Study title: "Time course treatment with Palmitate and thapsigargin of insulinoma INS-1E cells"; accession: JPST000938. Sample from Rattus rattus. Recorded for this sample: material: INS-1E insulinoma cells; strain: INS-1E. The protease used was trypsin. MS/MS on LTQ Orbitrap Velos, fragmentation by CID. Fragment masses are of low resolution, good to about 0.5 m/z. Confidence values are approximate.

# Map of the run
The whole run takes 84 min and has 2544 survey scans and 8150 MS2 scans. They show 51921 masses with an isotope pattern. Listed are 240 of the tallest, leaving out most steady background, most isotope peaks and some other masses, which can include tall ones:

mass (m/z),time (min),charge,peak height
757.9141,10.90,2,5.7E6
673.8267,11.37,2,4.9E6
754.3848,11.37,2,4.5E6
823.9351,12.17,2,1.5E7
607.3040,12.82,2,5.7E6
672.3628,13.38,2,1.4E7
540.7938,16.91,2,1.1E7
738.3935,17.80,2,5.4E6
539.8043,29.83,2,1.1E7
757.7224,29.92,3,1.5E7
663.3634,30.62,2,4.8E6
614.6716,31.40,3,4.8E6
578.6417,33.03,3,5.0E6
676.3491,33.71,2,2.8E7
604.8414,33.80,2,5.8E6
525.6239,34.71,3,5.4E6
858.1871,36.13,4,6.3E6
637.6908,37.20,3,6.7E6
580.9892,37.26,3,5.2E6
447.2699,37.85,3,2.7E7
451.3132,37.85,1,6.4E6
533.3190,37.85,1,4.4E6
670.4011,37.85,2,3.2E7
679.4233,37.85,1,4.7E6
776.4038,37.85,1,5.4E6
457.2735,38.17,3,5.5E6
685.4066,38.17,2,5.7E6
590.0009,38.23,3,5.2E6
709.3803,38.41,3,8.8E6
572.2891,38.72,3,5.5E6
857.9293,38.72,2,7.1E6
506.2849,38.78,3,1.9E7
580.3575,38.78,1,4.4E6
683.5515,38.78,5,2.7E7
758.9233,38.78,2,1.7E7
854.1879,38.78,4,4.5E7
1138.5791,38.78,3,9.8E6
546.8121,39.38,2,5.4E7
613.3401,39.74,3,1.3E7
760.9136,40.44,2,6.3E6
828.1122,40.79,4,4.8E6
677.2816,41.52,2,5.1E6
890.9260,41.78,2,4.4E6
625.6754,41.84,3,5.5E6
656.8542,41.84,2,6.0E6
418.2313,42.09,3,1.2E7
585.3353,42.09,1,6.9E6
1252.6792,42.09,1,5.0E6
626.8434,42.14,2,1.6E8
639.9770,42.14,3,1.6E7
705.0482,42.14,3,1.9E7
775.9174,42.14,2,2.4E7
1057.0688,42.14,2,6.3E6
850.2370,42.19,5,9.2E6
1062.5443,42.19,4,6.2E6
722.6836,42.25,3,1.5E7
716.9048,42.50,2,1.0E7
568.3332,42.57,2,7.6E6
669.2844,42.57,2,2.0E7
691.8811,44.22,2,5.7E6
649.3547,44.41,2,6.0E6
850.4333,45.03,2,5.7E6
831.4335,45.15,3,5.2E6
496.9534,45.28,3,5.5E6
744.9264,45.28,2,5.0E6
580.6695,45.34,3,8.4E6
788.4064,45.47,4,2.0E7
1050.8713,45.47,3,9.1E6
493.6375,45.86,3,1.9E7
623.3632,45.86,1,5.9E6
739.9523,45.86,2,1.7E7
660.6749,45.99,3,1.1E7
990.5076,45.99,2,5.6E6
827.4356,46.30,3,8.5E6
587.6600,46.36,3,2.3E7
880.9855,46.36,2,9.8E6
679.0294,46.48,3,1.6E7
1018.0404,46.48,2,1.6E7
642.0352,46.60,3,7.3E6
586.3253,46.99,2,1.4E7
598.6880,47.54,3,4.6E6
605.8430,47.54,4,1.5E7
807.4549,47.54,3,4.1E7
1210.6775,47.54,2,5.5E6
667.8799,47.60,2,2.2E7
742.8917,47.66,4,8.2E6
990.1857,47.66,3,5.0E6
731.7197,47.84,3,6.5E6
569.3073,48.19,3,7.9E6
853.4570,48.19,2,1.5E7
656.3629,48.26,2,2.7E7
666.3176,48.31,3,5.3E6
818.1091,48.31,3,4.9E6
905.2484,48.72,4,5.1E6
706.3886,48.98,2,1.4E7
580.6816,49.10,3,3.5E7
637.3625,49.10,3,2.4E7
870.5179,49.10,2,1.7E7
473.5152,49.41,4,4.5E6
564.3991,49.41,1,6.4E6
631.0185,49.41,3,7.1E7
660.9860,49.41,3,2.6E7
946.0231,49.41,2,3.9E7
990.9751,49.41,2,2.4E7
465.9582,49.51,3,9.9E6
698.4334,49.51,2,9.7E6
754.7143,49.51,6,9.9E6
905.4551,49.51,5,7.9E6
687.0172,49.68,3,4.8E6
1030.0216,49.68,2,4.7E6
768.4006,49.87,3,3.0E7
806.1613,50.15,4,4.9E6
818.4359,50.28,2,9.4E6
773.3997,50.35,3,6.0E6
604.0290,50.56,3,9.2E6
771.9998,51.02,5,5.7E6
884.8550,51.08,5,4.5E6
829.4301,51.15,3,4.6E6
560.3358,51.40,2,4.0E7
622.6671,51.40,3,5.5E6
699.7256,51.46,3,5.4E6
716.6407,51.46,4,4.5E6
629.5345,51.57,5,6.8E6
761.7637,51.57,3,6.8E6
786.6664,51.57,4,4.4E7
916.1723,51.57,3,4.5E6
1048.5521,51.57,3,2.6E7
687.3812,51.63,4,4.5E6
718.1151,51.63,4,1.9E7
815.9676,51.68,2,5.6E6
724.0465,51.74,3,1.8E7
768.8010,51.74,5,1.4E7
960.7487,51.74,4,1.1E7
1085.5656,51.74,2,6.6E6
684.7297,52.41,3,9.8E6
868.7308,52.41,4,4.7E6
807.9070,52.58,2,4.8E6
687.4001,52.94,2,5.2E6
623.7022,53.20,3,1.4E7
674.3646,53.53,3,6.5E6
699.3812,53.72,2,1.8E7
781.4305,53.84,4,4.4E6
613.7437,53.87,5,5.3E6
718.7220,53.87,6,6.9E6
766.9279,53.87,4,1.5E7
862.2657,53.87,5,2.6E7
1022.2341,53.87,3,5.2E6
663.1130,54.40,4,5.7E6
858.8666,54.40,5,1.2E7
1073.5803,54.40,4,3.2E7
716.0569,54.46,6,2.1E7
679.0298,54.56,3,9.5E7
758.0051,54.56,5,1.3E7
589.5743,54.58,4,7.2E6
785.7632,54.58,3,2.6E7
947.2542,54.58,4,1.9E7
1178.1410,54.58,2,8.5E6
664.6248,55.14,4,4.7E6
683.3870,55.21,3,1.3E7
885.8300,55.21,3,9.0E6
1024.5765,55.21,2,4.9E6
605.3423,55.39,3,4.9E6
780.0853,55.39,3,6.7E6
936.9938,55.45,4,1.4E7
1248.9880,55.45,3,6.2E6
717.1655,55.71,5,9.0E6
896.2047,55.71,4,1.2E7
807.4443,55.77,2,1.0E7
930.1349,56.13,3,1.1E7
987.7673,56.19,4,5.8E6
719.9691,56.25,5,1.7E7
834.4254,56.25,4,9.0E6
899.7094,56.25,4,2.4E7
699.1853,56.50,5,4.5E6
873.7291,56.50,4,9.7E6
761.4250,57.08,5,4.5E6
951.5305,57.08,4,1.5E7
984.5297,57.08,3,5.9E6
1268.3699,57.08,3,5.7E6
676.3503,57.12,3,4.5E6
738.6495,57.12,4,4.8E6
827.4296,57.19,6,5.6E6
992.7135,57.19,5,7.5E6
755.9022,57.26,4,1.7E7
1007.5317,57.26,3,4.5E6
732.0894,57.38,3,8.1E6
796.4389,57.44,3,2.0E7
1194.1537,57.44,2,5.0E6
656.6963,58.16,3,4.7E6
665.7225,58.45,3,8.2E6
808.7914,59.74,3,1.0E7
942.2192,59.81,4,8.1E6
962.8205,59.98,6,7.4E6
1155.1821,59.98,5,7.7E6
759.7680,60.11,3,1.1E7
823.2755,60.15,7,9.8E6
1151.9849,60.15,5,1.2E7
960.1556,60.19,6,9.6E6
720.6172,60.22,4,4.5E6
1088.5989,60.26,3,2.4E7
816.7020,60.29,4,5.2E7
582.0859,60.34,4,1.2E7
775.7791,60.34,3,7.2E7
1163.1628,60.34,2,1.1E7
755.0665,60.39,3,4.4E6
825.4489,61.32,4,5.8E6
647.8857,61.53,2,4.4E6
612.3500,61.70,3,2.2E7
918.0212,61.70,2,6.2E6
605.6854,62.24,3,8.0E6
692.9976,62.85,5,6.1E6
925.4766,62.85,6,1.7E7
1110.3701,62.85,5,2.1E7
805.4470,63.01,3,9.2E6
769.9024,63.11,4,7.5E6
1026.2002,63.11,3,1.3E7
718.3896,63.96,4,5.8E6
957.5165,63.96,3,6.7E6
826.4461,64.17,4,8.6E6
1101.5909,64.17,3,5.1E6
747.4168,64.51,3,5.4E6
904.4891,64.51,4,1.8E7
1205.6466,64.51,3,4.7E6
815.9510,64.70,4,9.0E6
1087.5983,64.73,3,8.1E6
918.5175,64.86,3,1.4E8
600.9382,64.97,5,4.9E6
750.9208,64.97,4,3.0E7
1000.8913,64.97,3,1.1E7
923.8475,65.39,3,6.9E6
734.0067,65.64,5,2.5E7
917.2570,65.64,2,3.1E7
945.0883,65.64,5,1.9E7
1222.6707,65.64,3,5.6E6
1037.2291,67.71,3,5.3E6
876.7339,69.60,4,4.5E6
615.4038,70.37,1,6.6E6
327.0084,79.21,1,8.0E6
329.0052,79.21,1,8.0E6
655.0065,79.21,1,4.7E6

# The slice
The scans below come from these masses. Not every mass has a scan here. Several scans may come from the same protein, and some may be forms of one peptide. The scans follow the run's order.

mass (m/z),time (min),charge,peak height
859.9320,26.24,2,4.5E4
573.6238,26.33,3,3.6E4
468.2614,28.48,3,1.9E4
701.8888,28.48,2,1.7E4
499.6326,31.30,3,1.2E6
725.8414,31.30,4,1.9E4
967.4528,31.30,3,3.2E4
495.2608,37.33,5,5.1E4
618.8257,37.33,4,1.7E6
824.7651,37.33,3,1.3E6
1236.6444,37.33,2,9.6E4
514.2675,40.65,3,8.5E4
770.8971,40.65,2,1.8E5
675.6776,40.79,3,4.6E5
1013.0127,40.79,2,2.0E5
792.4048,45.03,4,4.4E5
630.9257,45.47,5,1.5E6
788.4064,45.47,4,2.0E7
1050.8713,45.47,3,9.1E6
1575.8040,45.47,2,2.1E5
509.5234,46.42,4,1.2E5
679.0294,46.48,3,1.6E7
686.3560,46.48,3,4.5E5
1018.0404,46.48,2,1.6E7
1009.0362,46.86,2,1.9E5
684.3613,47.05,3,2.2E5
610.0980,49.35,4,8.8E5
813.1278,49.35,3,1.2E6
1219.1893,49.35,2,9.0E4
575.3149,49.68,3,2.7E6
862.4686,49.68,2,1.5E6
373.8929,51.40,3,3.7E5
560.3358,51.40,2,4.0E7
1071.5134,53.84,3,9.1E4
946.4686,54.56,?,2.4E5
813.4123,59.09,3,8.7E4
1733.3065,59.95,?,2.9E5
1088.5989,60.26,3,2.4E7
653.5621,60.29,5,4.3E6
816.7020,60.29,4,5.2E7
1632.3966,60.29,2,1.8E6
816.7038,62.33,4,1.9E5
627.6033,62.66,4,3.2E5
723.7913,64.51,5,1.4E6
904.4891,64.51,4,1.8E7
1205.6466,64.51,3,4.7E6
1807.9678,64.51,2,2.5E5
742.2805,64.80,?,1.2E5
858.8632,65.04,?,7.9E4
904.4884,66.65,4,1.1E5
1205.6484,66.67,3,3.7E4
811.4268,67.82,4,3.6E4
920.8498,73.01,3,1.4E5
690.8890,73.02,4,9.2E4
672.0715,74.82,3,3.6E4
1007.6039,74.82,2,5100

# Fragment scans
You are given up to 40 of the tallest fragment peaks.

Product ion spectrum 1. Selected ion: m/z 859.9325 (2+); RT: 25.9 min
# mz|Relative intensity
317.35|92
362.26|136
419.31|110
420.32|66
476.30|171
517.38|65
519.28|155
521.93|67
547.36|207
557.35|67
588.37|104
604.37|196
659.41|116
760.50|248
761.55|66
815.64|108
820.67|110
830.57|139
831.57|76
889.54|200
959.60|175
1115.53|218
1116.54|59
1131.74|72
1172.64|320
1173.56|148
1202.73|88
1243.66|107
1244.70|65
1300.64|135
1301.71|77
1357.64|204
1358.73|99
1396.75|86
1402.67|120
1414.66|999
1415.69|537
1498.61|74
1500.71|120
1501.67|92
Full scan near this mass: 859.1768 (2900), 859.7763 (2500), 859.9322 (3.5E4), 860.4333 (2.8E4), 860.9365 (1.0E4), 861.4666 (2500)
Rank 1: (+304.21)-GGGAGPEETAAAEAAR
Est. probability: 0.99
Protein: Transcription activation suppressor (Tasor, A0A8I6AIB8, Rattus norvegicus)
Ions assigned:
317.35	y3
362.26	b1
419.31	b2
476.30	b3
517.38	y5
519.28	a4
547.36	b4
588.37	y6
604.37	b5
659.41	y7
760.50	y8
761.55	y8 isotope
830.57	b7
831.57	b7 isotope
889.54	y9
959.60	b8
1115.53	y11
1116.54	y11 isotope
1131.74	b10
1172.64	y12
1173.56	y12 isotope
1202.73	b11
1243.66	y13
1244.70	y13 isotope
1300.64	y14
1301.71	y14 isotope
1357.64	y15
1358.73	y15 isotope
1402.67	b13

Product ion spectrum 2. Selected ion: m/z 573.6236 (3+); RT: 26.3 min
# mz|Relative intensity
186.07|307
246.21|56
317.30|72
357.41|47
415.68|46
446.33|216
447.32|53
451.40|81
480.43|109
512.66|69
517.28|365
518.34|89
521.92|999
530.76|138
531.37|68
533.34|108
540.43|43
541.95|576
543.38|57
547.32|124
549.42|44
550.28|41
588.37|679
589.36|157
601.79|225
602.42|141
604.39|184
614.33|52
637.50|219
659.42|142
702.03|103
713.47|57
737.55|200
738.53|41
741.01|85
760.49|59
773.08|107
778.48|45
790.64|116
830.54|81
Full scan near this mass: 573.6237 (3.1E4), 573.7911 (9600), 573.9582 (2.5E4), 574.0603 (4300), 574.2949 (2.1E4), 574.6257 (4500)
The same neutral mass as scan 1, at another charge and at about the same time. Shared peaks include that scan's b4, b5, b7, y3, y5, y6, y7 and y8.
Rank 1: (+304.21)-GGGAGPEETAAAEAAR
Est. probability: 0.99
Protein: Transcription activation suppressor (Tasor, A0A8I6AIB8, Rattus norvegicus)
Ions assigned:
246.21	y2
317.30	y3
446.33	y4
447.32	y4 isotope
480.43	b8 2+
517.28	y5
518.34	y5 isotope
521.92	b9-H2O 2+
530.76	b9 2+
547.32	b4
549.42	y11-H2O 2+
588.37	y6
589.36	y6 isotope
601.79	b11 2+
604.39	b5
637.50	b12 2+
659.42	y7
702.03	b13 2+
737.55	b14 2+
760.49	y8
773.08	b15 2+
830.54	b7

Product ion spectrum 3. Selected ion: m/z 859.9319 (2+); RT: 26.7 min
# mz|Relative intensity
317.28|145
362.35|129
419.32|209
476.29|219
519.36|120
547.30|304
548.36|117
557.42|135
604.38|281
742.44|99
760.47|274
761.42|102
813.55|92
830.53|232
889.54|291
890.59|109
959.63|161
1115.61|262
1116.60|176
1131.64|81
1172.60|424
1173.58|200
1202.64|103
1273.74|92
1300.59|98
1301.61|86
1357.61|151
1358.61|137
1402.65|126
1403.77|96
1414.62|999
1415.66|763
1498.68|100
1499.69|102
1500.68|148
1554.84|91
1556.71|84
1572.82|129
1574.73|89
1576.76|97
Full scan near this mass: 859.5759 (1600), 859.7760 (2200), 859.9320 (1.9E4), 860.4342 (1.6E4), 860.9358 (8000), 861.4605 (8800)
Same neutral mass as scan 2, in a different charge state and at about the same time. Recurring here: that scan's b4, b5, b7, y3 and y8.
Rank 1: (+304.21)-GGGAGPEETAAAEAAR
Est. probability: 0.99
Protein: Transcription activation suppressor (Tasor, A0A8I6AIB8, Rattus norvegicus)
Ions assigned:
317.28	y3
362.35	b1
419.32	b2
476.29	b3
519.36	a4
547.30	b4
548.36	b4 isotope
604.38	b5
742.44	y8-H2O
760.47	y8
761.42	y8 isotope
830.53	b7
889.54	y9
890.59	y9 isotope
959.63	b8
1115.61	y11
1116.60	y11 isotope
1131.64	b10
1172.60	y12
1173.58	y12 isotope
1202.64	b11
1273.74	b12
1300.59	y14
1301.61	y14 isotope
1357.61	y15
1358.61	y15 isotope
1402.65	b13
1403.77	b13 isotope

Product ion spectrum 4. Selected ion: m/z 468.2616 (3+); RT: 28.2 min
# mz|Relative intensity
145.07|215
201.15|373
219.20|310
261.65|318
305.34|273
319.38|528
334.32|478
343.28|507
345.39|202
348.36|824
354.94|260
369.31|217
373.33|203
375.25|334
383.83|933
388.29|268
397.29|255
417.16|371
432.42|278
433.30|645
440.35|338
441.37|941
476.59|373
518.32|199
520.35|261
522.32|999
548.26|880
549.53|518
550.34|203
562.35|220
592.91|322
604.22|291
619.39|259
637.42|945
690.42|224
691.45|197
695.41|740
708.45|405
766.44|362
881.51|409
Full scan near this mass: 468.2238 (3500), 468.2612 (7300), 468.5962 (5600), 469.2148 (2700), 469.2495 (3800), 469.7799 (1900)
Rank 1: (+304.21)-QDFADAK(+304.21)
Est. probability: 0.98
Protein: MORC family CW-type zinc finger 2 (Morc2, A0A0G2JWF7, Rattus norvegicus)
Ions assigned:
319.38	y3 2+
354.94	y4 2+
383.83	b4 2+
432.42	b5-H2O 2+
433.30	b1
441.37	b5 2+
520.35	a2
522.32	y2
548.26	b2
619.39	y3-H2O
637.42	y3
690.42	y4-H2O
695.41	b3
708.45	y4
766.44	b4
881.51	b5

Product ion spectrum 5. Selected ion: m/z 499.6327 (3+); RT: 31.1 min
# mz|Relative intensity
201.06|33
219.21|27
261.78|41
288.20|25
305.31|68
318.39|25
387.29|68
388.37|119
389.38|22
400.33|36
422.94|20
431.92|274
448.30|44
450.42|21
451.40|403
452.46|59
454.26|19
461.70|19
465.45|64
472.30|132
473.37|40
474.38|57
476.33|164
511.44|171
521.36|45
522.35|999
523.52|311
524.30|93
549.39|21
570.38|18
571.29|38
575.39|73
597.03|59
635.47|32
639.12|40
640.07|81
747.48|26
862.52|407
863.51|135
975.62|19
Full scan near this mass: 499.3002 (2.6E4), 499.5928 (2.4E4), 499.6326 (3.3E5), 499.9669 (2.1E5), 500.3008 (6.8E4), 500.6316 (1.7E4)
Rank 1: (+304.21)-TDNLVQAK(+304.21)
Est. probability: 0.50
Protein: Spectrin repeat containing nuclear envelope protein 1 (Syne1, A0ABK0LBQ4, Rattus norvegicus), if the peptide is right
Ions assigned:
431.92	y5 2+
451.40	y1
452.46	y1 isotope
521.36	b2
522.35	y2
523.52	y2 isotope
635.47	b3
862.52	y5
863.51	y5 isotope
975.62	b6

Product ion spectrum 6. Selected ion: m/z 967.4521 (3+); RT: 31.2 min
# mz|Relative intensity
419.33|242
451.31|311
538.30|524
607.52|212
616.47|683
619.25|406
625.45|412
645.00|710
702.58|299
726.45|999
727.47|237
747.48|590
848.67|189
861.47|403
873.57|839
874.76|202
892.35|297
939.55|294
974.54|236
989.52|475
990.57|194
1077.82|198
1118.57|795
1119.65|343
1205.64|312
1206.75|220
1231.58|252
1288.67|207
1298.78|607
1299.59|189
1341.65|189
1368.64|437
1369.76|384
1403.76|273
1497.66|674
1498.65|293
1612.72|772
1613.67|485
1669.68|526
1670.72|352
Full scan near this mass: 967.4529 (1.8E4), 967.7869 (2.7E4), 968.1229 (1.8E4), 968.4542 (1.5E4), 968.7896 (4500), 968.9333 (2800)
Rank 1: (+304.21)-NSIQNQESYEDGPC(+57.02)TM(+15.99)TSSK(+304.21)
Est. probability: 0.99
Protein: Trafficking protein particle complex subunit 8 (Trappc8, F1M9W9, Rattus norvegicus)
Ions assigned:
419.33	b1
451.31	y1
538.30	y2
616.47	y8 2+
619.25	b3
625.45	y3
645.00	y9 2+
702.58	y10 2+
726.45	y4
727.47	y4 isotope
747.48	b4
848.67	y12 2+
861.47	b5
873.57	y5
874.76	y5 isotope
892.35	y13 2+
974.54	y6
989.52	b6
990.57	b6 isotope
1077.82	y16 2+
1118.57	b7
1119.65	b7 isotope
1205.64	b8
1206.75	b8 isotope
1231.58	y8
1288.67	y9
1368.64	b9
1369.76	b9 isotope
1403.76	y10
1497.66	b10
1498.65	b10 isotope
1612.72	b11
1613.67	b11 isotope
1669.68	b12
1670.72	b12 isotope

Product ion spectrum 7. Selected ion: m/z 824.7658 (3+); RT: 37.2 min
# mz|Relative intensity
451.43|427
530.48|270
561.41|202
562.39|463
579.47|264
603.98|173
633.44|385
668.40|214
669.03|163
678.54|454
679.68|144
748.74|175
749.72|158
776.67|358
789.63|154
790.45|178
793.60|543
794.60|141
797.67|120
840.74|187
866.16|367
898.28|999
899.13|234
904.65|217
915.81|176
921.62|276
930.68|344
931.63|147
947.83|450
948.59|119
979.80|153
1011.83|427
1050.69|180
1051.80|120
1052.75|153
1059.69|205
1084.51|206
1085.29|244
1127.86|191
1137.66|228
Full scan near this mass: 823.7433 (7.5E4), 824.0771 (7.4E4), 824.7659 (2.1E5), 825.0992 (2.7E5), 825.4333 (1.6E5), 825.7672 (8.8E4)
Rank 1: (+304.21)-RGDALIEM(+15.99)ESEQDVQK(+304.21)
Est. probability: 0.99
Protein: G-rich sequence factor 1 (Grsf1, A0A8I6G4I5, Rattus norvegicus)
Ions assigned:
451.43	y1
530.48	b7 2+
561.41	y2-H2O
579.47	y2
603.98	b8 2+
633.44	b3
668.40	b9 2+
678.54	y3
679.68	y3 isotope
776.67	b11 2+
793.60	y4
794.60	y4 isotope
840.74	b12 2+
898.28	b13 2+
921.62	y5
930.68	b6
931.63	b6 isotope
947.83	b14 2+
1011.83	b15 2+
1050.69	y6
1051.80	y6 isotope
1059.69	b7
1137.66	y7

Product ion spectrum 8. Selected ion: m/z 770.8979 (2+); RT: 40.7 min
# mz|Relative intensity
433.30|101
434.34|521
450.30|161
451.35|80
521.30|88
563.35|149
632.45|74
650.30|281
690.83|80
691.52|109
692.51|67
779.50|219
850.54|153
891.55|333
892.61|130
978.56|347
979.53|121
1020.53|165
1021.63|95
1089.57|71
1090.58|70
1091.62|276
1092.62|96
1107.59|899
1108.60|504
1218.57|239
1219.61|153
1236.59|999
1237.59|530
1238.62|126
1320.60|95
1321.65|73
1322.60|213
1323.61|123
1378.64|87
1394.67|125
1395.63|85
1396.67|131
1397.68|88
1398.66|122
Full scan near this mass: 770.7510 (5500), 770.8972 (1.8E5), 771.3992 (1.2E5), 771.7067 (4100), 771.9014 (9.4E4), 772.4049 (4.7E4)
Rank 1: (+304.21)-ESEEAQIFQR
Est. probability: 0.99
Protein: Caspase recruitment domain family, member 6 (Card6, D3ZVT3, Rattus norvegicus)
Ions assigned:
433.30	y3-NH3
434.34	b1
450.30	y3
521.30	b2
563.35	y4
632.45	b3-H2O
650.30	b3
691.52	y5
779.50	b4
850.54	b5
891.55	y7
892.61	y7 isotope
978.56	b6
979.53	b6 isotope
1020.53	y8
1021.63	y8 isotope
1089.57	y9-H2O
1091.62	b7
1092.62	b7 isotope
1107.59	y9
1108.60	y9 isotope

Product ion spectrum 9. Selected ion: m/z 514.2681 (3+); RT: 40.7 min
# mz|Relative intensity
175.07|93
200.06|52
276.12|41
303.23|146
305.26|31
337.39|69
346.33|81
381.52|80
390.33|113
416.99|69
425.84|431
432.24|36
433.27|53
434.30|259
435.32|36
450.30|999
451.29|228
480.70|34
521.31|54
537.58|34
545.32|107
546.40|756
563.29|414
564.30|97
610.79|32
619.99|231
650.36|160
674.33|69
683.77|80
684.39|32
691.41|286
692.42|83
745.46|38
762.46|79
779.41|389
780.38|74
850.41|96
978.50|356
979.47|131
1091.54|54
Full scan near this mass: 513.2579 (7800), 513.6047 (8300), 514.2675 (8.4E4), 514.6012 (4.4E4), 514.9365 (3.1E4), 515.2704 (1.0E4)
Same neutral mass as scan 8, at another charge and at about the same time. Recurring here: scan 8's b3, b4, b5, b6, b7, y3, y4 and y5.
Rank 1: (+304.21)-ESEEAQIFQR
Est. probability: 0.99
Protein: Caspase recruitment domain family, member 6 (Card6, D3ZVT3, Rattus norvegicus)
Ions assigned:
175.07	y1
303.23	y2
337.39	y5-H2O 2+
346.33	y5 2+
390.33	b4 2+
425.84	b5 2+
432.24	y3-H2O
433.27	y3-NH3
434.30	b1
435.32	b1 isotope
450.30	y3
451.29	y3 isotope
480.70	b6-H2O 2+
521.31	b2
545.32	y4-H2O or y9-H2O 2+
546.40	b7 2+
563.29	y4
564.30	y4 isotope
610.79	b8-H2O 2+
619.99	b8 2+
650.36	b3
683.77	b9 2+
691.41	y5
692.42	y5 isotope
745.46	y6-NH3
762.46	y6
779.41	b4
780.38	b4 isotope
850.41	b5
978.50	b6
979.47	b6 isotope
1091.54	b7

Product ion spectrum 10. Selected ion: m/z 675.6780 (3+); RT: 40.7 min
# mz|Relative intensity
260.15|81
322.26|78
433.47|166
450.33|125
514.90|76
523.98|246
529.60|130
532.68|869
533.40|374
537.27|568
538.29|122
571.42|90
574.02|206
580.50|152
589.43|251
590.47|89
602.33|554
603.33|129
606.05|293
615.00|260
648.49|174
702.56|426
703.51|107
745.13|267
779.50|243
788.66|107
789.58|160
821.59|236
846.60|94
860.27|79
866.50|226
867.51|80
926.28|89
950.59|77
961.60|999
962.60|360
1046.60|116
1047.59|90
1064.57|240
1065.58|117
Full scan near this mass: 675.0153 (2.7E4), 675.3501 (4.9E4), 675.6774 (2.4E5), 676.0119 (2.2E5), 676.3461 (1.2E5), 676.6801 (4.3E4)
Rank 1: (+304.21)-GAVGLSGDPTSLESQM(+15.99)R
Est. probability: 0.99
Protein: Spectrin repeat containing nuclear envelope protein 1 (Syne1, A0ABK0LBQ4, Rattus norvegicus)
Ions assigned:
322.26	y2
433.47	b2
450.33	y3
523.98	y9-H2O 2+
532.68	y9 2+
537.27	y4
538.29	y4 isotope
571.42	b4-H2O or b10-H2O 2+
580.50	b10 2+
589.43	b4
615.00	b11-H2O 2+
702.56	b5
703.51	b5 isotope
745.13	b13 2+
779.50	y6
788.66	b14 2+
789.58	b6
846.60	b7
866.50	y7
867.51	y7 isotope
926.28	b16 2+
950.59	y8-NH3
961.60	b8
962.60	b8 isotope
1046.60	y9-H2O
1047.59	y9-H2O isotope
1064.57	y9
1065.58	y9 isotope

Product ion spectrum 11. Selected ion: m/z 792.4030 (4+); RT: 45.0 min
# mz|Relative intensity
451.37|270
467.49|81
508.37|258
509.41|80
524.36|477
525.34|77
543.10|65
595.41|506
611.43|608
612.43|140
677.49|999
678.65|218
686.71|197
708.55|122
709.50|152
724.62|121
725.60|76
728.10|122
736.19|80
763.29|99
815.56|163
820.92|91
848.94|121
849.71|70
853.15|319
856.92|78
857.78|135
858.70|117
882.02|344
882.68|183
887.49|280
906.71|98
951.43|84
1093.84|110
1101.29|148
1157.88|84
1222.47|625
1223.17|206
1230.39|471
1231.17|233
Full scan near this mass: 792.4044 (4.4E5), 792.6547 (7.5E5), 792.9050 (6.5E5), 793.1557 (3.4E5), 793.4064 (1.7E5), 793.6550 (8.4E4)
Rank 1: none found

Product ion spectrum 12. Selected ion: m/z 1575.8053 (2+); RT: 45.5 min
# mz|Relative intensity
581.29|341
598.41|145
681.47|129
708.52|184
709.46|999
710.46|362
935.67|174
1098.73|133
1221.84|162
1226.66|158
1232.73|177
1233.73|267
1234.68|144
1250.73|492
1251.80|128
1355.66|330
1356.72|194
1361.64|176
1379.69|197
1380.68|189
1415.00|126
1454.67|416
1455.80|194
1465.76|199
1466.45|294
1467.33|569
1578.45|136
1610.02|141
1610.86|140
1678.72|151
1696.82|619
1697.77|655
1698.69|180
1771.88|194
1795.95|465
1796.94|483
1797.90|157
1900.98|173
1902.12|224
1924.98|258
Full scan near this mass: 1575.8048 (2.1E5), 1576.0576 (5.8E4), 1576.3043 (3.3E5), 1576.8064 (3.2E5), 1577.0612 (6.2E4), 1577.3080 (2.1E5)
Rank 1: (+304.21)-LYQPEYQEVSTEEQREEISGK(+304.21)
Est. probability: 0.99
Protein: Hypoxia up-regulated protein 1 (Hyou1, Q63617, Rattus norvegicus)
Ions assigned:
581.29	b2
681.47	a3
708.52	y4
709.46	b3
710.46	b3 isotope
935.67	b5
1098.73	b6
1221.84	y18 2+
1226.66	b7
1232.73	y8-H2O
1233.73	y8-NH3
1234.68	y8-NH3 isotope
1250.73	y8
1251.80	y8 isotope
1355.66	b8
1356.72	b8 isotope
1361.64	y9-H2O
1379.69	y9
1380.68	y9 isotope
1454.67	b9
1455.80	b9 isotope
1610.02	y11
1610.86	y11 isotope
1696.82	y12
1697.77	y12 isotope
1771.88	b12
1795.95	y13
1796.94	y13 isotope
1900.98	b13
1902.12	b13 isotope
1924.98	y14

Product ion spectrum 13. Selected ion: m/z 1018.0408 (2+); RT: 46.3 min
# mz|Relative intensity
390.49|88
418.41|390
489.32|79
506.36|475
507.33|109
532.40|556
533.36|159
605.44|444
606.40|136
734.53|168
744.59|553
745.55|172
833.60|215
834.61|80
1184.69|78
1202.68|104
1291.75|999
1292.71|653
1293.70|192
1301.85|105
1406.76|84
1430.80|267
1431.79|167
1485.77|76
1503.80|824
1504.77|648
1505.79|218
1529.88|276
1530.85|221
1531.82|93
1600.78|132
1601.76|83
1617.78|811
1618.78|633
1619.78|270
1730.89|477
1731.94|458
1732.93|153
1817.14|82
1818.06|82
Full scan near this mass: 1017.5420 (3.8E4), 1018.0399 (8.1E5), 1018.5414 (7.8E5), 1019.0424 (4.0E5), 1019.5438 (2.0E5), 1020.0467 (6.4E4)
Rank 1: (+304.21)-INPDGSQSVVEVPYAR
Est. probability: 0.99
Protein: Canopy FGF signaling regulator 2 (Cnpy2, F7F9V5, Rattus norvegicus)
Ions assigned:
390.49	a1
418.41	b1
489.32	y4-NH3
506.36	y4
507.33	y4 isotope
532.40	b2
533.36	b2 isotope
605.44	y5
606.40	y5 isotope
734.53	y6
744.59	b4
745.55	b4 isotope
833.60	y7
834.61	y7 isotope
1184.69	b9-H2O
1202.68	b9
1291.75	y12
1292.71	y12 isotope
1301.85	b10
1406.76	y13
1430.80	b11
1431.79	b11 isotope
1485.77	y14-H2O
1503.80	y14
1504.77	y14 isotope
1529.88	b12
1530.85	b12 isotope
1600.78	y15-NH3
1601.76	y15-NH3 isotope
1617.78	y15
1618.78	y15 isotope

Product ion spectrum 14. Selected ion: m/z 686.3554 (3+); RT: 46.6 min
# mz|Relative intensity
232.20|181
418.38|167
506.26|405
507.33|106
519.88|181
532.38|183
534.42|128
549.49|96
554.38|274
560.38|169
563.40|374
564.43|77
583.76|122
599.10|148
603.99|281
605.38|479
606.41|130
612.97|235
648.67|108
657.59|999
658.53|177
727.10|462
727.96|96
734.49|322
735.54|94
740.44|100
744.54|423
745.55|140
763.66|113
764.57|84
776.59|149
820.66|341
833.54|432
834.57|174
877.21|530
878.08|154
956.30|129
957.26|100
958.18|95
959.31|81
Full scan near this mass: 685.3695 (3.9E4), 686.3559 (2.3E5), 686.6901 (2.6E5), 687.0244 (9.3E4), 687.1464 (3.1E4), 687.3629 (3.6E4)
Rank 1: no reliable match

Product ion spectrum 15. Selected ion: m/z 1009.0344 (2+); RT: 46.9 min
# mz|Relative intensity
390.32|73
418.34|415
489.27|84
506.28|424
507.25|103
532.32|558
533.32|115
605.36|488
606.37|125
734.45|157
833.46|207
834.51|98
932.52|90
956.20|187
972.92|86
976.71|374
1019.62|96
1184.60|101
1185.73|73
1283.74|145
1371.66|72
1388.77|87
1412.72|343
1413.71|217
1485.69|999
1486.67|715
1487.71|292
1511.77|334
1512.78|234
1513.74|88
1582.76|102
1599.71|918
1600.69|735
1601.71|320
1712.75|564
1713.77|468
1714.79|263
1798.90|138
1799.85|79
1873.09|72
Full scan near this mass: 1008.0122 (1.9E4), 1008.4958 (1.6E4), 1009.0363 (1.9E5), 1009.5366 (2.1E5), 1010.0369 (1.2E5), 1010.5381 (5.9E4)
Rank 1: (+304.21)-INPDGS(-18.01)QSVVEVPYAR
Est. probability: 0.45
Competing matches: (+304.21)-INPD(-18.01)GSQSVVEVPYAR [0.35]; (+304.21)-INPDGSQS(-18.01)VVEVPYAR [0.10]
Too few site-determining ions to place the modification firmly.
Protein: Canopy FGF signaling regulator 2 (Cnpy2, F7F9V5, Rattus norvegicus)
Ions assigned for the leading candidate:
390.32	a1
418.34	b1
489.27	y4-NH3
506.28	y4
507.25	y4 isotope
532.32	b2
533.32	b2 isotope
605.36	y5
606.37	y5 isotope
734.45	y6
833.46	y7
834.51	y7 isotope
932.52	y8
1019.62	y9
1184.60	b9
1185.73	b9 isotope
1283.74	b10
1371.66	y13-NH3
1388.77	y13
1412.72	b11
1413.71	b11 isotope
1485.69	y14
1486.67	y14 isotope
1511.77	b12
1512.78	b12 isotope
1582.76	y15-NH3
1599.71	y15
1600.69	y15 isotope

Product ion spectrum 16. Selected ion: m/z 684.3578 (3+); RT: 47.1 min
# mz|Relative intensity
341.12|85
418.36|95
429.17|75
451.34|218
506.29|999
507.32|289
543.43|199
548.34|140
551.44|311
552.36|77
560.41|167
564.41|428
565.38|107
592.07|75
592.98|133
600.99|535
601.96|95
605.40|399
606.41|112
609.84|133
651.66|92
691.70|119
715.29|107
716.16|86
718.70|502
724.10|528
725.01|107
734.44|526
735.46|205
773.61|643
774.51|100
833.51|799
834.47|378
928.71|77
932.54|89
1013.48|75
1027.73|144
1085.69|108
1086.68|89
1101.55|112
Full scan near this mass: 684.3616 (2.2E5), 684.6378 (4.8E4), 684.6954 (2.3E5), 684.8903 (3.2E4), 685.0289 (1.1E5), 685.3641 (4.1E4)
Rank 1: (+304.21)-INP(+15.99)DGSQSVVEVPYAR
Est. probability: 0.30
Protein: Canopy FGF signaling regulator 2 (Cnpy2, F7F9V5, Rattus norvegicus), if the peptide is right
Ions assigned:
418.36	b1
506.29	y4
507.32	y4 isotope
551.44	b8-H2O 2+
560.41	b8 2+
600.99	b9-H2O 2+
605.40	y5
606.41	y5 isotope
609.84	b9 2+
724.10	b11 2+
734.44	y6
735.46	y6 isotope
773.61	b12 2+
833.51	y7
834.47	y7 isotope
932.54	y8
1101.55	b8-H2O

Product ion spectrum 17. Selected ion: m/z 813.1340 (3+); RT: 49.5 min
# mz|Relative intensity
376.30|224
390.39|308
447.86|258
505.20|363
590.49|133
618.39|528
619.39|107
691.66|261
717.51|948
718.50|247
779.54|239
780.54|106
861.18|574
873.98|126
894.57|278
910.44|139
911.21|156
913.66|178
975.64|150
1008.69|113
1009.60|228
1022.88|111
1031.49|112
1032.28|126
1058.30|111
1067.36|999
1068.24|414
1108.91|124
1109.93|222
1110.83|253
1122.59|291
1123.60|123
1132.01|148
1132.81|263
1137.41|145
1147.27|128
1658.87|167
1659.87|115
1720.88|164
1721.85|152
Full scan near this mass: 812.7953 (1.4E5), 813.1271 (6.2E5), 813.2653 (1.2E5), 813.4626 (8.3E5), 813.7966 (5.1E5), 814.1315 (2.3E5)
Rank 1: (+304.21)-AEIVPVTTTVLDDK(+304.21)GDR
Est. probability: 0.90
Protein: 3-ketoacyl-CoA thiolase A, peroxisomal (Acaa1a, P21775, Rattus norvegicus) (or a close relative)
Ions assigned:
376.30	b1
390.39	y4 2+
447.86	y5 2+
505.20	b2 or y6 2+
590.49	a3
618.39	b3
619.39	b3 isotope
717.51	b4
718.50	b4 isotope
779.54	y4
780.54	y4 isotope
861.18	y13 2+
894.57	y5
910.44	y14 2+
913.66	b6
1009.60	y6
1031.49	y16 2+
1122.59	y7
1123.60	y7 isotope
1132.01	b16 2+
1658.87	b13
1659.87	b13 isotope
1720.88	y13
1721.85	y13 isotope

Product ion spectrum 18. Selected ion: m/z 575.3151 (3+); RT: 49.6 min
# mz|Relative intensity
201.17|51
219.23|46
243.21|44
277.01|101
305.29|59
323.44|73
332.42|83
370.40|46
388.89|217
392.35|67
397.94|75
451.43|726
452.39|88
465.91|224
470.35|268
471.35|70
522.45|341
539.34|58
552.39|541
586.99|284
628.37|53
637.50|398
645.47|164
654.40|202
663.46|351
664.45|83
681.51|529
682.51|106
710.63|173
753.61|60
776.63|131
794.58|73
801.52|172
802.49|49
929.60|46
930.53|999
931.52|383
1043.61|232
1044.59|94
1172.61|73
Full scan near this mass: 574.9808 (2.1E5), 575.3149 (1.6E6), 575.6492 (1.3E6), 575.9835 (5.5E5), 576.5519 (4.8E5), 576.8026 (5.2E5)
Rank 1: (+304.21)-SFDFEIETK(+304.21)
Est. probability: 0.99
Protein: FACT complex subunit SSRP1 (Ssrp1, Q04931, Rattus norvegicus)
Ions assigned:
277.01	y2 2+
388.89	y4-H2O 2+
392.35	b1
397.94	y4 2+
451.43	y1
452.39	y1 isotope
465.91	b5 2+
522.45	b6 2+
539.34	b2
552.39	y2
586.99	b7 2+
628.37	b8-H2O 2+
637.50	b8 2+
654.40	b3
663.46	y3-H2O
681.51	y3
682.51	y3 isotope
794.58	y4
801.52	b4
802.49	b4 isotope
930.53	b5
931.52	b5 isotope
1043.61	b6
1044.59	b6 isotope
1172.61	b7

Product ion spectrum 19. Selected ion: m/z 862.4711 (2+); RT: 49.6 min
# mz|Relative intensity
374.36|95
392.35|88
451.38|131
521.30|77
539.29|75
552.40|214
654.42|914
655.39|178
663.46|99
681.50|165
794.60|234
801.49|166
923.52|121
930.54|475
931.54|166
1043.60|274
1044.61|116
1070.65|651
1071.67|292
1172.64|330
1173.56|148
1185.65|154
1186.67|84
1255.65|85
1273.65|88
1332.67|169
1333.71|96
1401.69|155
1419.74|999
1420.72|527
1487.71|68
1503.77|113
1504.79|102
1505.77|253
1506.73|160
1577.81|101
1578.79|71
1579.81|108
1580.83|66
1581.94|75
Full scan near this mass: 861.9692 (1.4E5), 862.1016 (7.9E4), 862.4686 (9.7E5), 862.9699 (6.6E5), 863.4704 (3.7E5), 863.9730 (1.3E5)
The same neutral mass as scan 18, at another charge and at about the same time. Shared peaks include scan 18's b4, b5, b6, b7, y1, y2, y3 and y4.
Rank 1: (+304.21)-SFDFEIETK(+304.21)
Est. probability: 0.99
Protein: FACT complex subunit SSRP1 (Ssrp1, Q04931, Rattus norvegicus)
Ions assigned:
392.35	b1
451.38	y1
521.30	b2-H2O
539.29	b2
552.40	y2
654.42	b3
655.39	b3 isotope
663.46	y3-H2O
681.50	y3
794.60	y4
801.49	b4
923.52	y5
930.54	b5
931.54	b5 isotope
1043.60	b6
1044.61	b6 isotope
1070.65	y6
1071.67	y6 isotope
1172.64	b7
1173.56	b7 isotope
1185.65	y7
1186.67	y7 isotope
1255.65	b8-H2O
1273.65	b8
1332.67	y8
1333.71	y8 isotope

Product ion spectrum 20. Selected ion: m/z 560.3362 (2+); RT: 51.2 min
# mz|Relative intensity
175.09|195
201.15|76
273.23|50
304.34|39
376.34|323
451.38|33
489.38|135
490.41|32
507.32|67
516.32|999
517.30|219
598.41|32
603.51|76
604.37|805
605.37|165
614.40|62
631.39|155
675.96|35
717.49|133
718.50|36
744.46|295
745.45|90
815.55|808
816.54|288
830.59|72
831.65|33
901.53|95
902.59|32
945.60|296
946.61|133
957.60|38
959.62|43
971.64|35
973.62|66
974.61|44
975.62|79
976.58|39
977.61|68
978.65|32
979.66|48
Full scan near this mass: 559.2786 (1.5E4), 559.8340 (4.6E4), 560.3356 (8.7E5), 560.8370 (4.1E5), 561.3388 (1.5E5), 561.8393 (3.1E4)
Rank 1: (+304.21)-AIDILDR
Est. probability: 0.80
Competing matches: (+304.21)-ALDLLDR [0.15]
Mass alone cannot separate the I and L versions.
Protein: mitogen-activated protein kinase kinase kinase (Map3k3, A6HK01, Rattus norvegicus) (or a close relative)
Ions assigned for the leading candidate:
175.09	y1
273.23	y2-NH3
376.34	b1
489.38	b2
490.41	b2 isotope
516.32	y4
517.30	y4 isotope
604.37	b3
605.37	b3 isotope
614.40	y5-NH3
631.39	y5
717.49	b4
718.50	b4 isotope
744.46	y6
745.45	y6 isotope
830.59	b5
831.65	b5 isotope
945.60	b6
946.61	b6 isotope

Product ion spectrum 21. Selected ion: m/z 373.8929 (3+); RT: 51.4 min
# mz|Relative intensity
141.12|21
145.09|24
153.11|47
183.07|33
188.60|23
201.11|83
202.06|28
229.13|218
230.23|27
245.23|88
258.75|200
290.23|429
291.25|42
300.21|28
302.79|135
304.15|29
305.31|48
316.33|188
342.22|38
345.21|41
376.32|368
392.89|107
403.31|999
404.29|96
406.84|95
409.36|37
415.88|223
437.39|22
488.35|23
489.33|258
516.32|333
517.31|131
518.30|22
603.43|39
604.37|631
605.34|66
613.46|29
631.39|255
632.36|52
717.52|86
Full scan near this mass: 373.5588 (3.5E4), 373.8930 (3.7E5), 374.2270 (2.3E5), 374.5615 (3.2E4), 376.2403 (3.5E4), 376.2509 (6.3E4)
Rank 1: (+304.21)-AIDILDR
Est. probability: 0.80
Competing matches: (+304.21)-ALDLLDR [0.15]
Mass alone cannot separate the I and L versions.
Protein: mitogen-activated protein kinase kinase kinase (Map3k3, A6HK01, Rattus norvegicus) (or a close relative)
Ions assigned for the leading candidate:
245.23	b2 2+
258.75	y4 2+
290.23	y2
302.79	b3 2+
316.33	y5 2+
376.32	b1
403.31	y3
404.29	y3 isotope
406.84	b5-H2O 2+
415.88	b5 2+
489.33	b2
516.32	y4
517.31	y4 isotope
604.37	b3
605.34	b3 isotope
631.39	y5
632.36	y5 isotope
717.52	b4

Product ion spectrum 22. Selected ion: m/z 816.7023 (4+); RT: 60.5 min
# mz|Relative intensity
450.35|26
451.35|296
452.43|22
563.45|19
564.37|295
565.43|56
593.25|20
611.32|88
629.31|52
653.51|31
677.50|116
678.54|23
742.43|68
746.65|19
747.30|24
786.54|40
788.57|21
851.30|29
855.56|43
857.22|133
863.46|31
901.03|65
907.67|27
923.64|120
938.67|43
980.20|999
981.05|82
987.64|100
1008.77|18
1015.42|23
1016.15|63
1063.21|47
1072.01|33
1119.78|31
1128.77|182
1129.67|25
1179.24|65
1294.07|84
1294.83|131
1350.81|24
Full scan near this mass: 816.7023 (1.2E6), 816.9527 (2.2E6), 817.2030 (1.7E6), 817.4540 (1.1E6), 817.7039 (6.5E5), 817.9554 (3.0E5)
Rank 1: (+304.21)-IYTSIGEDYDERVLPSITTEILK(+304.21)
Est. probability: 0.90
Protein: Prohibitin 1 (Phb1, P67779, Rattus norvegicus)
Ions assigned:
451.35	y1
452.43	y1 isotope
564.37	y2
565.43	y2 isotope
653.51	y9 2+
677.50	y3
678.54	y3 isotope
788.57	y4-H2O
907.67	y5
923.64	b13 2+
980.20	b14 2+
1008.77	y6
1063.21	b16-H2O 2+
1072.01	b16 2+
1119.78	b17-H2O 2+
1128.77	b17 2+
1179.24	b18 2+
1294.07	b20 2+
1350.81	b21 2+

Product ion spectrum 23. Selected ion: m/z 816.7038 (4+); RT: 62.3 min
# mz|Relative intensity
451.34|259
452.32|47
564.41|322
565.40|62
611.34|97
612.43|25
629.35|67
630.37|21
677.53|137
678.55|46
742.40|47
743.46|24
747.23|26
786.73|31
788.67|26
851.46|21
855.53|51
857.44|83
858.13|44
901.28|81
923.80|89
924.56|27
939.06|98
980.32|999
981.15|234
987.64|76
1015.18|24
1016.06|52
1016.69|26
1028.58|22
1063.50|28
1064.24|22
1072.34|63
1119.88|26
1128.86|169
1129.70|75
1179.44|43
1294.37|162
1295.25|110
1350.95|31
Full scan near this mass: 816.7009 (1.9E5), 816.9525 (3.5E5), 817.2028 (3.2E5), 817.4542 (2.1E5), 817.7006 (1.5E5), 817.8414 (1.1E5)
The same precursor as scan 22, but 2 min later. Shared peaks include scan 22's b16 2+, b17 2+, b18 2+, b20 2+, b21 2+, y1, y2 and y3.
Rank 1: (+304.21)-IYTSIGEDYDERVLPSITTEILK(+304.21)
Est. probability: 0.90
Protein: Prohibitin 1 (Phb1, P67779, Rattus norvegicus)
Ions assigned:
451.34	y1
452.32	y1 isotope
564.41	y2
565.40	y2 isotope
677.53	y3
678.55	y3 isotope
923.80	b13 2+
980.32	b14 2+
1028.58	b15 2+
1072.34	b16 2+
1128.86	b17 2+
1179.44	b18 2+
1294.37	b20 2+
1350.95	b21 2+

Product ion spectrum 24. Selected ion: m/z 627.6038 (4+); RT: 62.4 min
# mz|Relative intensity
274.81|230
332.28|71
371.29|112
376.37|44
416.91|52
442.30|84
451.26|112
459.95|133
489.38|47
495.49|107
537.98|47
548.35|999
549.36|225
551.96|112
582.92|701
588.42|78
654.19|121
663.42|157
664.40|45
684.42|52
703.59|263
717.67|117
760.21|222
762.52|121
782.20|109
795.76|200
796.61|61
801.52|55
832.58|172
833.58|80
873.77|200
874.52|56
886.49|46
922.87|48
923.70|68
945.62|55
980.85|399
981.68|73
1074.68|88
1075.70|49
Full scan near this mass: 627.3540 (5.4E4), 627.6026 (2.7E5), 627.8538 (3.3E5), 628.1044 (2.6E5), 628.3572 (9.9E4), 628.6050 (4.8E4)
Rank 1: (+304.21)-ALVDELEW(+15.99)EIARVDPK(+304.21)
Est. probability: 0.75
Protein: Canopy FGF signaling regulator 2 (Cnpy2, F7F9V5, Rattus norvegicus), if the peptide is right
Ions assigned:
274.81	y2 2+
332.28	y3 2+
376.37	b1
451.26	y1
459.95	y5 2+
489.38	b2
495.49	y6 2+
548.35	y2
549.36	y2 isotope
551.96	y7 2+
588.42	b3
663.42	y3
664.40	y3 isotope
703.59	b9 2+ or b4
717.67	y9 2+
760.21	b10 2+
762.52	y4
782.20	y10 2+
795.76	b11 2+
832.58	b5
833.58	b5 isotope
873.77	b12 2+
945.62	b6
980.85	b14 2+
1074.68	b7
1075.70	b7 isotope

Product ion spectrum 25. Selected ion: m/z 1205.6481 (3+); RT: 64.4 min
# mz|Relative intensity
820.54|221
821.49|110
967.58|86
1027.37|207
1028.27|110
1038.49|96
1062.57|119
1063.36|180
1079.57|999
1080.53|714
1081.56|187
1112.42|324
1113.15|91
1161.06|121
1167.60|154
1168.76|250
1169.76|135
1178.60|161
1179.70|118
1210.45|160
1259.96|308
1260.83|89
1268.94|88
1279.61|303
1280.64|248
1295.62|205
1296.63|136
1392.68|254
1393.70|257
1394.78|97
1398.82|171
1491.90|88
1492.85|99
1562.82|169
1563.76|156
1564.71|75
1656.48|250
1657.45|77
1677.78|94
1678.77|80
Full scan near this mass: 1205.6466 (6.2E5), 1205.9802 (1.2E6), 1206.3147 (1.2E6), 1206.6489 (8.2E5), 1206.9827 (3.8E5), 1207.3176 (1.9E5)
Rank 1: (+304.21)-SLAEDFAEQPIK(+304.21)DAVITVPAFFNQAER
Est. probability: 0.99
Protein: Hypoxia up-regulated protein 1 (Hyou1, Q63617, Rattus norvegicus)
Ions assigned:
820.54	b5
821.49	b5 isotope
967.58	b6
1027.37	b13 2+
1038.49	b7
1062.57	b14 2+
1079.57	y9
1080.53	y9 isotope
1112.42	y17 2+ or b15 2+
1161.06	y18 2+
1167.60	b8
1168.76	b16 2+
1178.60	y10
1179.70	y10 isotope
1259.96	b18-H2O 2+
1268.94	b18 2+
1279.61	y11
1280.64	y11 isotope
1295.62	b9
1296.63	b9 isotope
1392.68	y12 or b10
1491.90	y13
1492.85	y13 isotope
1562.82	y14
1563.76	y14 isotope
1656.48	b25 2+
1677.78	y15
1678.77	y15 isotope

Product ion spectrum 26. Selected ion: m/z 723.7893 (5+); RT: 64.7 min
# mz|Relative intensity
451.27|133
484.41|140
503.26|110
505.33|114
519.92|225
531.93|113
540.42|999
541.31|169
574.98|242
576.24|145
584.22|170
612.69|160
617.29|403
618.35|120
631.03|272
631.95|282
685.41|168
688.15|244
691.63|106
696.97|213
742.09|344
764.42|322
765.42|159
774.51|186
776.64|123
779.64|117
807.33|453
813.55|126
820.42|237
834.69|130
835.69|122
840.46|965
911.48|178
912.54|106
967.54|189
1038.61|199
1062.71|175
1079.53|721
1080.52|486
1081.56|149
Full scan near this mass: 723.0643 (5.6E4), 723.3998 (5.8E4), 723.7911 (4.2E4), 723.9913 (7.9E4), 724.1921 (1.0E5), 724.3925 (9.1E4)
The same neutral mass as scan 25, at another charge and at about the same time. The peaks in common include scan 25's b5, b6, b7, b14 2+ and y9.
Rank 1: (+304.21)-SLAEDFAEQPIK(+304.21)DAVITVPAFFNQAER
Est. probability: 0.99
Protein: Hypoxia up-regulated protein 1 (Hyou1, Q63617, Rattus norvegicus)
Ions assigned:
503.26	y4
505.33	b2
540.42	y9 2+
617.29	y5
618.35	y5 isotope
696.97	y12 2+ or b10 2+
742.09	y17 3+
764.42	y6
765.42	y6 isotope
820.42	b5
911.48	y7
912.54	y7 isotope
967.54	b6
1038.61	b7
1062.71	b14 2+
1079.53	y9
1080.52	y9 isotope

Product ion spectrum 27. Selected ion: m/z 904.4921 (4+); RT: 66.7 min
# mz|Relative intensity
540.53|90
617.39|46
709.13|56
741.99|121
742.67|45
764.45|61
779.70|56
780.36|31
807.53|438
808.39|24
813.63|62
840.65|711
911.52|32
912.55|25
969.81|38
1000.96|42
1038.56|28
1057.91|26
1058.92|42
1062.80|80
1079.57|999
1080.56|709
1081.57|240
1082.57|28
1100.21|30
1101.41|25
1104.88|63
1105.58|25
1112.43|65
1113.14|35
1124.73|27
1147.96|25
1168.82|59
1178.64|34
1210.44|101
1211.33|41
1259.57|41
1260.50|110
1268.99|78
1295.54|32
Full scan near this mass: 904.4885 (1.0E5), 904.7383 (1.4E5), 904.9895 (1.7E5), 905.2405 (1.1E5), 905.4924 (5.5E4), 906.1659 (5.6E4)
Same neutral mass as scan 25, in a different charge state, but 2 min later. Shared peaks include scan 25's b7, b14 2+, b16 2+, b18 2+, y9 and y10.
Rank 1: (+304.21)-SLAEDFAEQPIK(+304.21)DAVITVPAFFNQAER
Est. probability: 0.90
Protein: Hypoxia up-regulated protein 1 (Hyou1, Q63617, Rattus norvegicus)
Ions assigned:
540.53	y9 2+
617.39	y5
741.99	y17 3+
764.45	y6
911.52	y7
1038.56	b7
1062.80	b14 2+
1079.57	y9
1080.56	y9 isotope
1168.82	b16 2+
1178.64	y10
1210.44	b17-H2O 2+
1268.99	b18 2+

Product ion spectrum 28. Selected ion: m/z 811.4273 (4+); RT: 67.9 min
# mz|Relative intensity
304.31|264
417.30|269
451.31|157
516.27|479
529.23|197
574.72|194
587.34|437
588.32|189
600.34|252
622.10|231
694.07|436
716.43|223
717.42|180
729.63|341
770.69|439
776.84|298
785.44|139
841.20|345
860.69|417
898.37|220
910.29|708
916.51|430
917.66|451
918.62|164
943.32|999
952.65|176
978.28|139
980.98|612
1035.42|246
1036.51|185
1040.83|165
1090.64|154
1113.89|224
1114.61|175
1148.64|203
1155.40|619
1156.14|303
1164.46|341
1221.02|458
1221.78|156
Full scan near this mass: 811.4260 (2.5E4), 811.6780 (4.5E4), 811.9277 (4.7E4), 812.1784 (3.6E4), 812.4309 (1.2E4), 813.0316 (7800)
Rank 1: (+304.21)-SQEEAEGILQQYIERFTISEAVLER
Est. probability: 0.99
Protein: LIM and calponin homology domains 1 (Limch1, A0A8I5XVC5, Rattus norvegicus)
Ions assigned:
304.31	y2
417.30	y3
516.27	y4
587.34	y5
588.32	y5 isotope
716.43	y6
785.44	y7-H2O
841.20	b12 2+
916.51	y8
1035.42	b7
1036.51	b7 isotope
1113.89	b16 2+
1148.64	b8
1164.46	b17 2+ or y10
1221.02	b18 2+

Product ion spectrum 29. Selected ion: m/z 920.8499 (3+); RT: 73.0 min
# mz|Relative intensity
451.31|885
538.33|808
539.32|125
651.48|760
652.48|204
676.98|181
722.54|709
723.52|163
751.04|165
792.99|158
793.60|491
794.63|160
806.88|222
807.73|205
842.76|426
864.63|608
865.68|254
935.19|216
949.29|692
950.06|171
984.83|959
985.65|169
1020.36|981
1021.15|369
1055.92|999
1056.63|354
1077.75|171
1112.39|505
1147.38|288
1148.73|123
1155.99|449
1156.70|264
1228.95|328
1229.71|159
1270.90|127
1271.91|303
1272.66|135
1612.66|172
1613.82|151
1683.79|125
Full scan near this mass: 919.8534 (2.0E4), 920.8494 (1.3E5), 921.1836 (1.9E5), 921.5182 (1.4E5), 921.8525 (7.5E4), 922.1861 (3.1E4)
Rank 1: (+42.01)-TDAAVSFAK(+304.21)DFLAGGVAAAISK(+304.21)
Est. probability: 0.90
Protein: ADP/ATP translocase 2 (Slc25a5, Q09073, Rattus norvegicus)
Ions assigned:
451.31	y1
538.33	y2
539.32	y2 isotope
651.48	y3
652.48	y3 isotope
676.98	b10 2+
722.54	y4
723.52	y4 isotope
793.60	y5
794.63	y5 isotope
806.88	b12 2+
842.76	b13 2+
864.63	y6
865.68	y6 isotope
949.29	b16 2+
984.83	b17 2+
1020.36	b18 2+
1055.92	b19 2+
1077.75	y9
1112.39	b20 2+
1148.73	y10
1155.99	b21 2+
1683.79	b13

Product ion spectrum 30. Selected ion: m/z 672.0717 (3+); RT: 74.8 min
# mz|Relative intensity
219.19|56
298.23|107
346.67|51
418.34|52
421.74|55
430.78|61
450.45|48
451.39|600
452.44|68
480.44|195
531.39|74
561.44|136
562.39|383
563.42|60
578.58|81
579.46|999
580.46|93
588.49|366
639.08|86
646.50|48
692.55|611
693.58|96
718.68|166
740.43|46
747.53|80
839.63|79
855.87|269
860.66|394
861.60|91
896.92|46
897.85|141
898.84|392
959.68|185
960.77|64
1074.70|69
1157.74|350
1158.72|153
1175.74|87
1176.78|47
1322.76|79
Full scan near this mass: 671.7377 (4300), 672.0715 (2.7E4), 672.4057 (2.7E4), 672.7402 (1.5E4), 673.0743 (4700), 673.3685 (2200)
Rank 1: (+304.21)-LLDTIVDTFLQK(+304.21)
Est. probability: 0.99
Protein: Polyamine-modulated factor 1 (Pmf1, A0ABK0LWP7, Rattus norvegicus)
Ions assigned:
418.34	b1
451.39	y1
452.44	y1 isotope
480.44	b6 2+
531.39	b2
561.44	y2-H2O
562.39	y2-NH3
563.42	y2-NH3 isotope
579.46	y2
580.46	y2 isotope
588.49	b8 2+
646.50	b3
692.55	y3
693.58	y3 isotope
718.68	b10 2+
747.53	b4
839.63	y4
860.66	b5
861.60	b5 isotope
959.68	b6
960.77	b6 isotope
1074.70	b7
1157.74	b8-H2O
1158.72	b8-H2O isotope
1175.74	b8
1176.78	b8 isotope
1322.76	b9

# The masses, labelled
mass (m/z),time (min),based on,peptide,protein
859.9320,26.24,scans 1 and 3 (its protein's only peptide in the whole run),(+304.21)-GGGAGPEETAAAEAAR,Tasor (rests on one peptide)
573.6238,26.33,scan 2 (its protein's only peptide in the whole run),(+304.21)-GGGAGPEETAAAEAAR,Tasor (rests on one peptide)
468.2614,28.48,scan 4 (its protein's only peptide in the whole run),(+304.21)-QDFADAK(+304.21),Morc2 (rests on one peptide)
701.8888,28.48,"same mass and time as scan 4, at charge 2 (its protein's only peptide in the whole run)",(+304.21)-QDFADAK(+304.21),Morc2 (rests on one peptide)
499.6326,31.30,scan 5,(+304.21)-TDNLVQAK(+304.21) (uncertain),"Syne1, if the peptide is right"
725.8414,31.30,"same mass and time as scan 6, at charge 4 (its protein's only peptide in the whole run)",(+304.21)-NSIQNQESYEDGPC(+57.02)TM(+15.99)TSSK(+304.21),Trappc8 (rests on one peptide)
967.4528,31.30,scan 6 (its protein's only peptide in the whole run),(+304.21)-NSIQNQESYEDGPC(+57.02)TM(+15.99)TSSK(+304.21),Trappc8 (rests on one peptide)
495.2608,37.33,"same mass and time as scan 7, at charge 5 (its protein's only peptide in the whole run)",(+304.21)-RGDALIEM(+15.99)ESEQDVQK(+304.21),Grsf1 (rests on one peptide)
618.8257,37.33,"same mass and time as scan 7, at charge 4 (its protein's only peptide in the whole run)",(+304.21)-RGDALIEM(+15.99)ESEQDVQK(+304.21),Grsf1 (rests on one peptide)
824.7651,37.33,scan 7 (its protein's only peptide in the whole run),(+304.21)-RGDALIEM(+15.99)ESEQDVQK(+304.21),Grsf1 (rests on one peptide)
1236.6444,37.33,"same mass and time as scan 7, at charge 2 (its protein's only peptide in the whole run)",(+304.21)-RGDALIEM(+15.99)ESEQDVQK(+304.21),Grsf1 (rests on one peptide)
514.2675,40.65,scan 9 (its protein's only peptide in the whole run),(+304.21)-ESEEAQIFQR,Card6 (rests on one peptide)
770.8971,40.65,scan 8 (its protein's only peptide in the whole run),(+304.21)-ESEEAQIFQR,Card6 (rests on one peptide)
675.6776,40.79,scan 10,(+304.21)-GAVGLSGDPTSLESQM(+15.99)R,Syne1
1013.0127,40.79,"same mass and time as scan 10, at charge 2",(+304.21)-GAVGLSGDPTSLESQM(+15.99)R,Syne1
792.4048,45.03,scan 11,unlabelled,-
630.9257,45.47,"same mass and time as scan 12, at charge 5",(+304.21)-LYQPEYQEVSTEEQREEISGK(+304.21),Hyou1
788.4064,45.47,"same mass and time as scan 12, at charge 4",(+304.21)-LYQPEYQEVSTEEQREEISGK(+304.21),Hyou1
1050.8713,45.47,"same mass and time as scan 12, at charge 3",(+304.21)-LYQPEYQEVSTEEQREEISGK(+304.21),Hyou1
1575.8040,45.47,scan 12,(+304.21)-LYQPEYQEVSTEEQREEISGK(+304.21),Hyou1
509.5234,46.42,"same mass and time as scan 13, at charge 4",(+304.21)-INPDGSQSVVEVPYAR,Cnpy2
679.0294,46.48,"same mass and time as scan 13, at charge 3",(+304.21)-INPDGSQSVVEVPYAR,Cnpy2
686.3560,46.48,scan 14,unlabelled,-
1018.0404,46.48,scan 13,(+304.21)-INPDGSQSVVEVPYAR,Cnpy2
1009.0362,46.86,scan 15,(+304.21)-INPDGS(-18.01)QSVVEVPYAR (site uncertain),Cnpy2
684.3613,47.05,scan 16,(+304.21)-INP(+15.99)DGSQSVVEVPYAR (only a guess),"Cnpy2, if the peptide is right"
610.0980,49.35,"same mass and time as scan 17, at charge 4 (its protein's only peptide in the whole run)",(+304.21)-AEIVPVTTTVLDDK(+304.21)GDR,Acaa1a (or a close relative) (rests on one peptide)
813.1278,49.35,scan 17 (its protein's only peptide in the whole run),(+304.21)-AEIVPVTTTVLDDK(+304.21)GDR,Acaa1a (or a close relative) (rests on one peptide)
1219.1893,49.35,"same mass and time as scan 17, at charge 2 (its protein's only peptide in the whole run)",(+304.21)-AEIVPVTTTVLDDK(+304.21)GDR,Acaa1a (or a close relative) (rests on one peptide)
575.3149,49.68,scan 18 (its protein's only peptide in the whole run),(+304.21)-SFDFEIETK(+304.21),Ssrp1 (rests on one peptide)
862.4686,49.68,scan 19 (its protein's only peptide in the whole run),(+304.21)-SFDFEIETK(+304.21),Ssrp1 (rests on one peptide)
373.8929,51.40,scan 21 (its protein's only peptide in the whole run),(+304.21)-AIDILDR (I or L uncertain),Map3k3 (or a close relative) (rests on one peptide)
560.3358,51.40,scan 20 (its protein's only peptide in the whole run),(+304.21)-AIDILDR (I or L uncertain),Map3k3 (or a close relative) (rests on one peptide)
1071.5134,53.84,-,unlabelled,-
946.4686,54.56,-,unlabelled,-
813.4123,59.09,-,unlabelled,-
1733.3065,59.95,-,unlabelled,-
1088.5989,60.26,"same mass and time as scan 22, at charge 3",(+304.21)-IYTSIGEDYDERVLPSITTEILK(+304.21),Phb1
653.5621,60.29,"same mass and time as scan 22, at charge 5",(+304.21)-IYTSIGEDYDERVLPSITTEILK(+304.21),Phb1
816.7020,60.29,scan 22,(+304.21)-IYTSIGEDYDERVLPSITTEILK(+304.21),Phb1
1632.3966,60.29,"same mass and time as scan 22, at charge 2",(+304.21)-IYTSIGEDYDERVLPSITTEILK(+304.21),Phb1
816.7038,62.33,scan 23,(+304.21)-IYTSIGEDYDERVLPSITTEILK(+304.21),Phb1
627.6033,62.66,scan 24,(+304.21)-ALVDELEW(+15.99)EIARVDPK(+304.21) (uncertain),"Cnpy2, if the peptide is right"
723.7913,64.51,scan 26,(+304.21)-SLAEDFAEQPIK(+304.21)DAVITVPAFFNQAER,Hyou1
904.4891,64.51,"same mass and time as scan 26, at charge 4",(+304.21)-SLAEDFAEQPIK(+304.21)DAVITVPAFFNQAER,Hyou1
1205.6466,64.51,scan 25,(+304.21)-SLAEDFAEQPIK(+304.21)DAVITVPAFFNQAER,Hyou1
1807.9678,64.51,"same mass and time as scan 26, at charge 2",(+304.21)-SLAEDFAEQPIK(+304.21)DAVITVPAFFNQAER,Hyou1
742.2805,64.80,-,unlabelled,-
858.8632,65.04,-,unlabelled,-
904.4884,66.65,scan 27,(+304.21)-SLAEDFAEQPIK(+304.21)DAVITVPAFFNQAER,Hyou1
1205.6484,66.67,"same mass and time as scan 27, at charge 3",(+304.21)-SLAEDFAEQPIK(+304.21)DAVITVPAFFNQAER,Hyou1
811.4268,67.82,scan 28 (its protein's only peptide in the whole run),(+304.21)-SQEEAEGILQQYIERFTISEAVLER,Limch1 (rests on one peptide)
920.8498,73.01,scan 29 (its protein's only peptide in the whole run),(+42.01)-TDAAVSFAK(+304.21)DFLAGGVAAAISK(+304.21),Slc25a5 (rests on one peptide)
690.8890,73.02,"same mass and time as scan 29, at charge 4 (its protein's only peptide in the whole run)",(+42.01)-TDAAVSFAK(+304.21)DFLAGGVAAAISK(+304.21),Slc25a5 (rests on one peptide)
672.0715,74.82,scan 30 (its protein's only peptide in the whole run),(+304.21)-LLDTIVDTFLQK(+304.21),Pmf1 (rests on one peptide)
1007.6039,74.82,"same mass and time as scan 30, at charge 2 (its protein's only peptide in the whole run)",(+304.21)-LLDTIVDTFLQK(+304.21),Pmf1 (rests on one peptide)

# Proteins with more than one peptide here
- Scans 12, 25, 26 and 27: 2 peptides of Hypoxia up-regulated protein 1 (Hyou1, Q63617, Rattus norvegicus). These scans cover residues 159-185 and 754-774 of its 999 residues.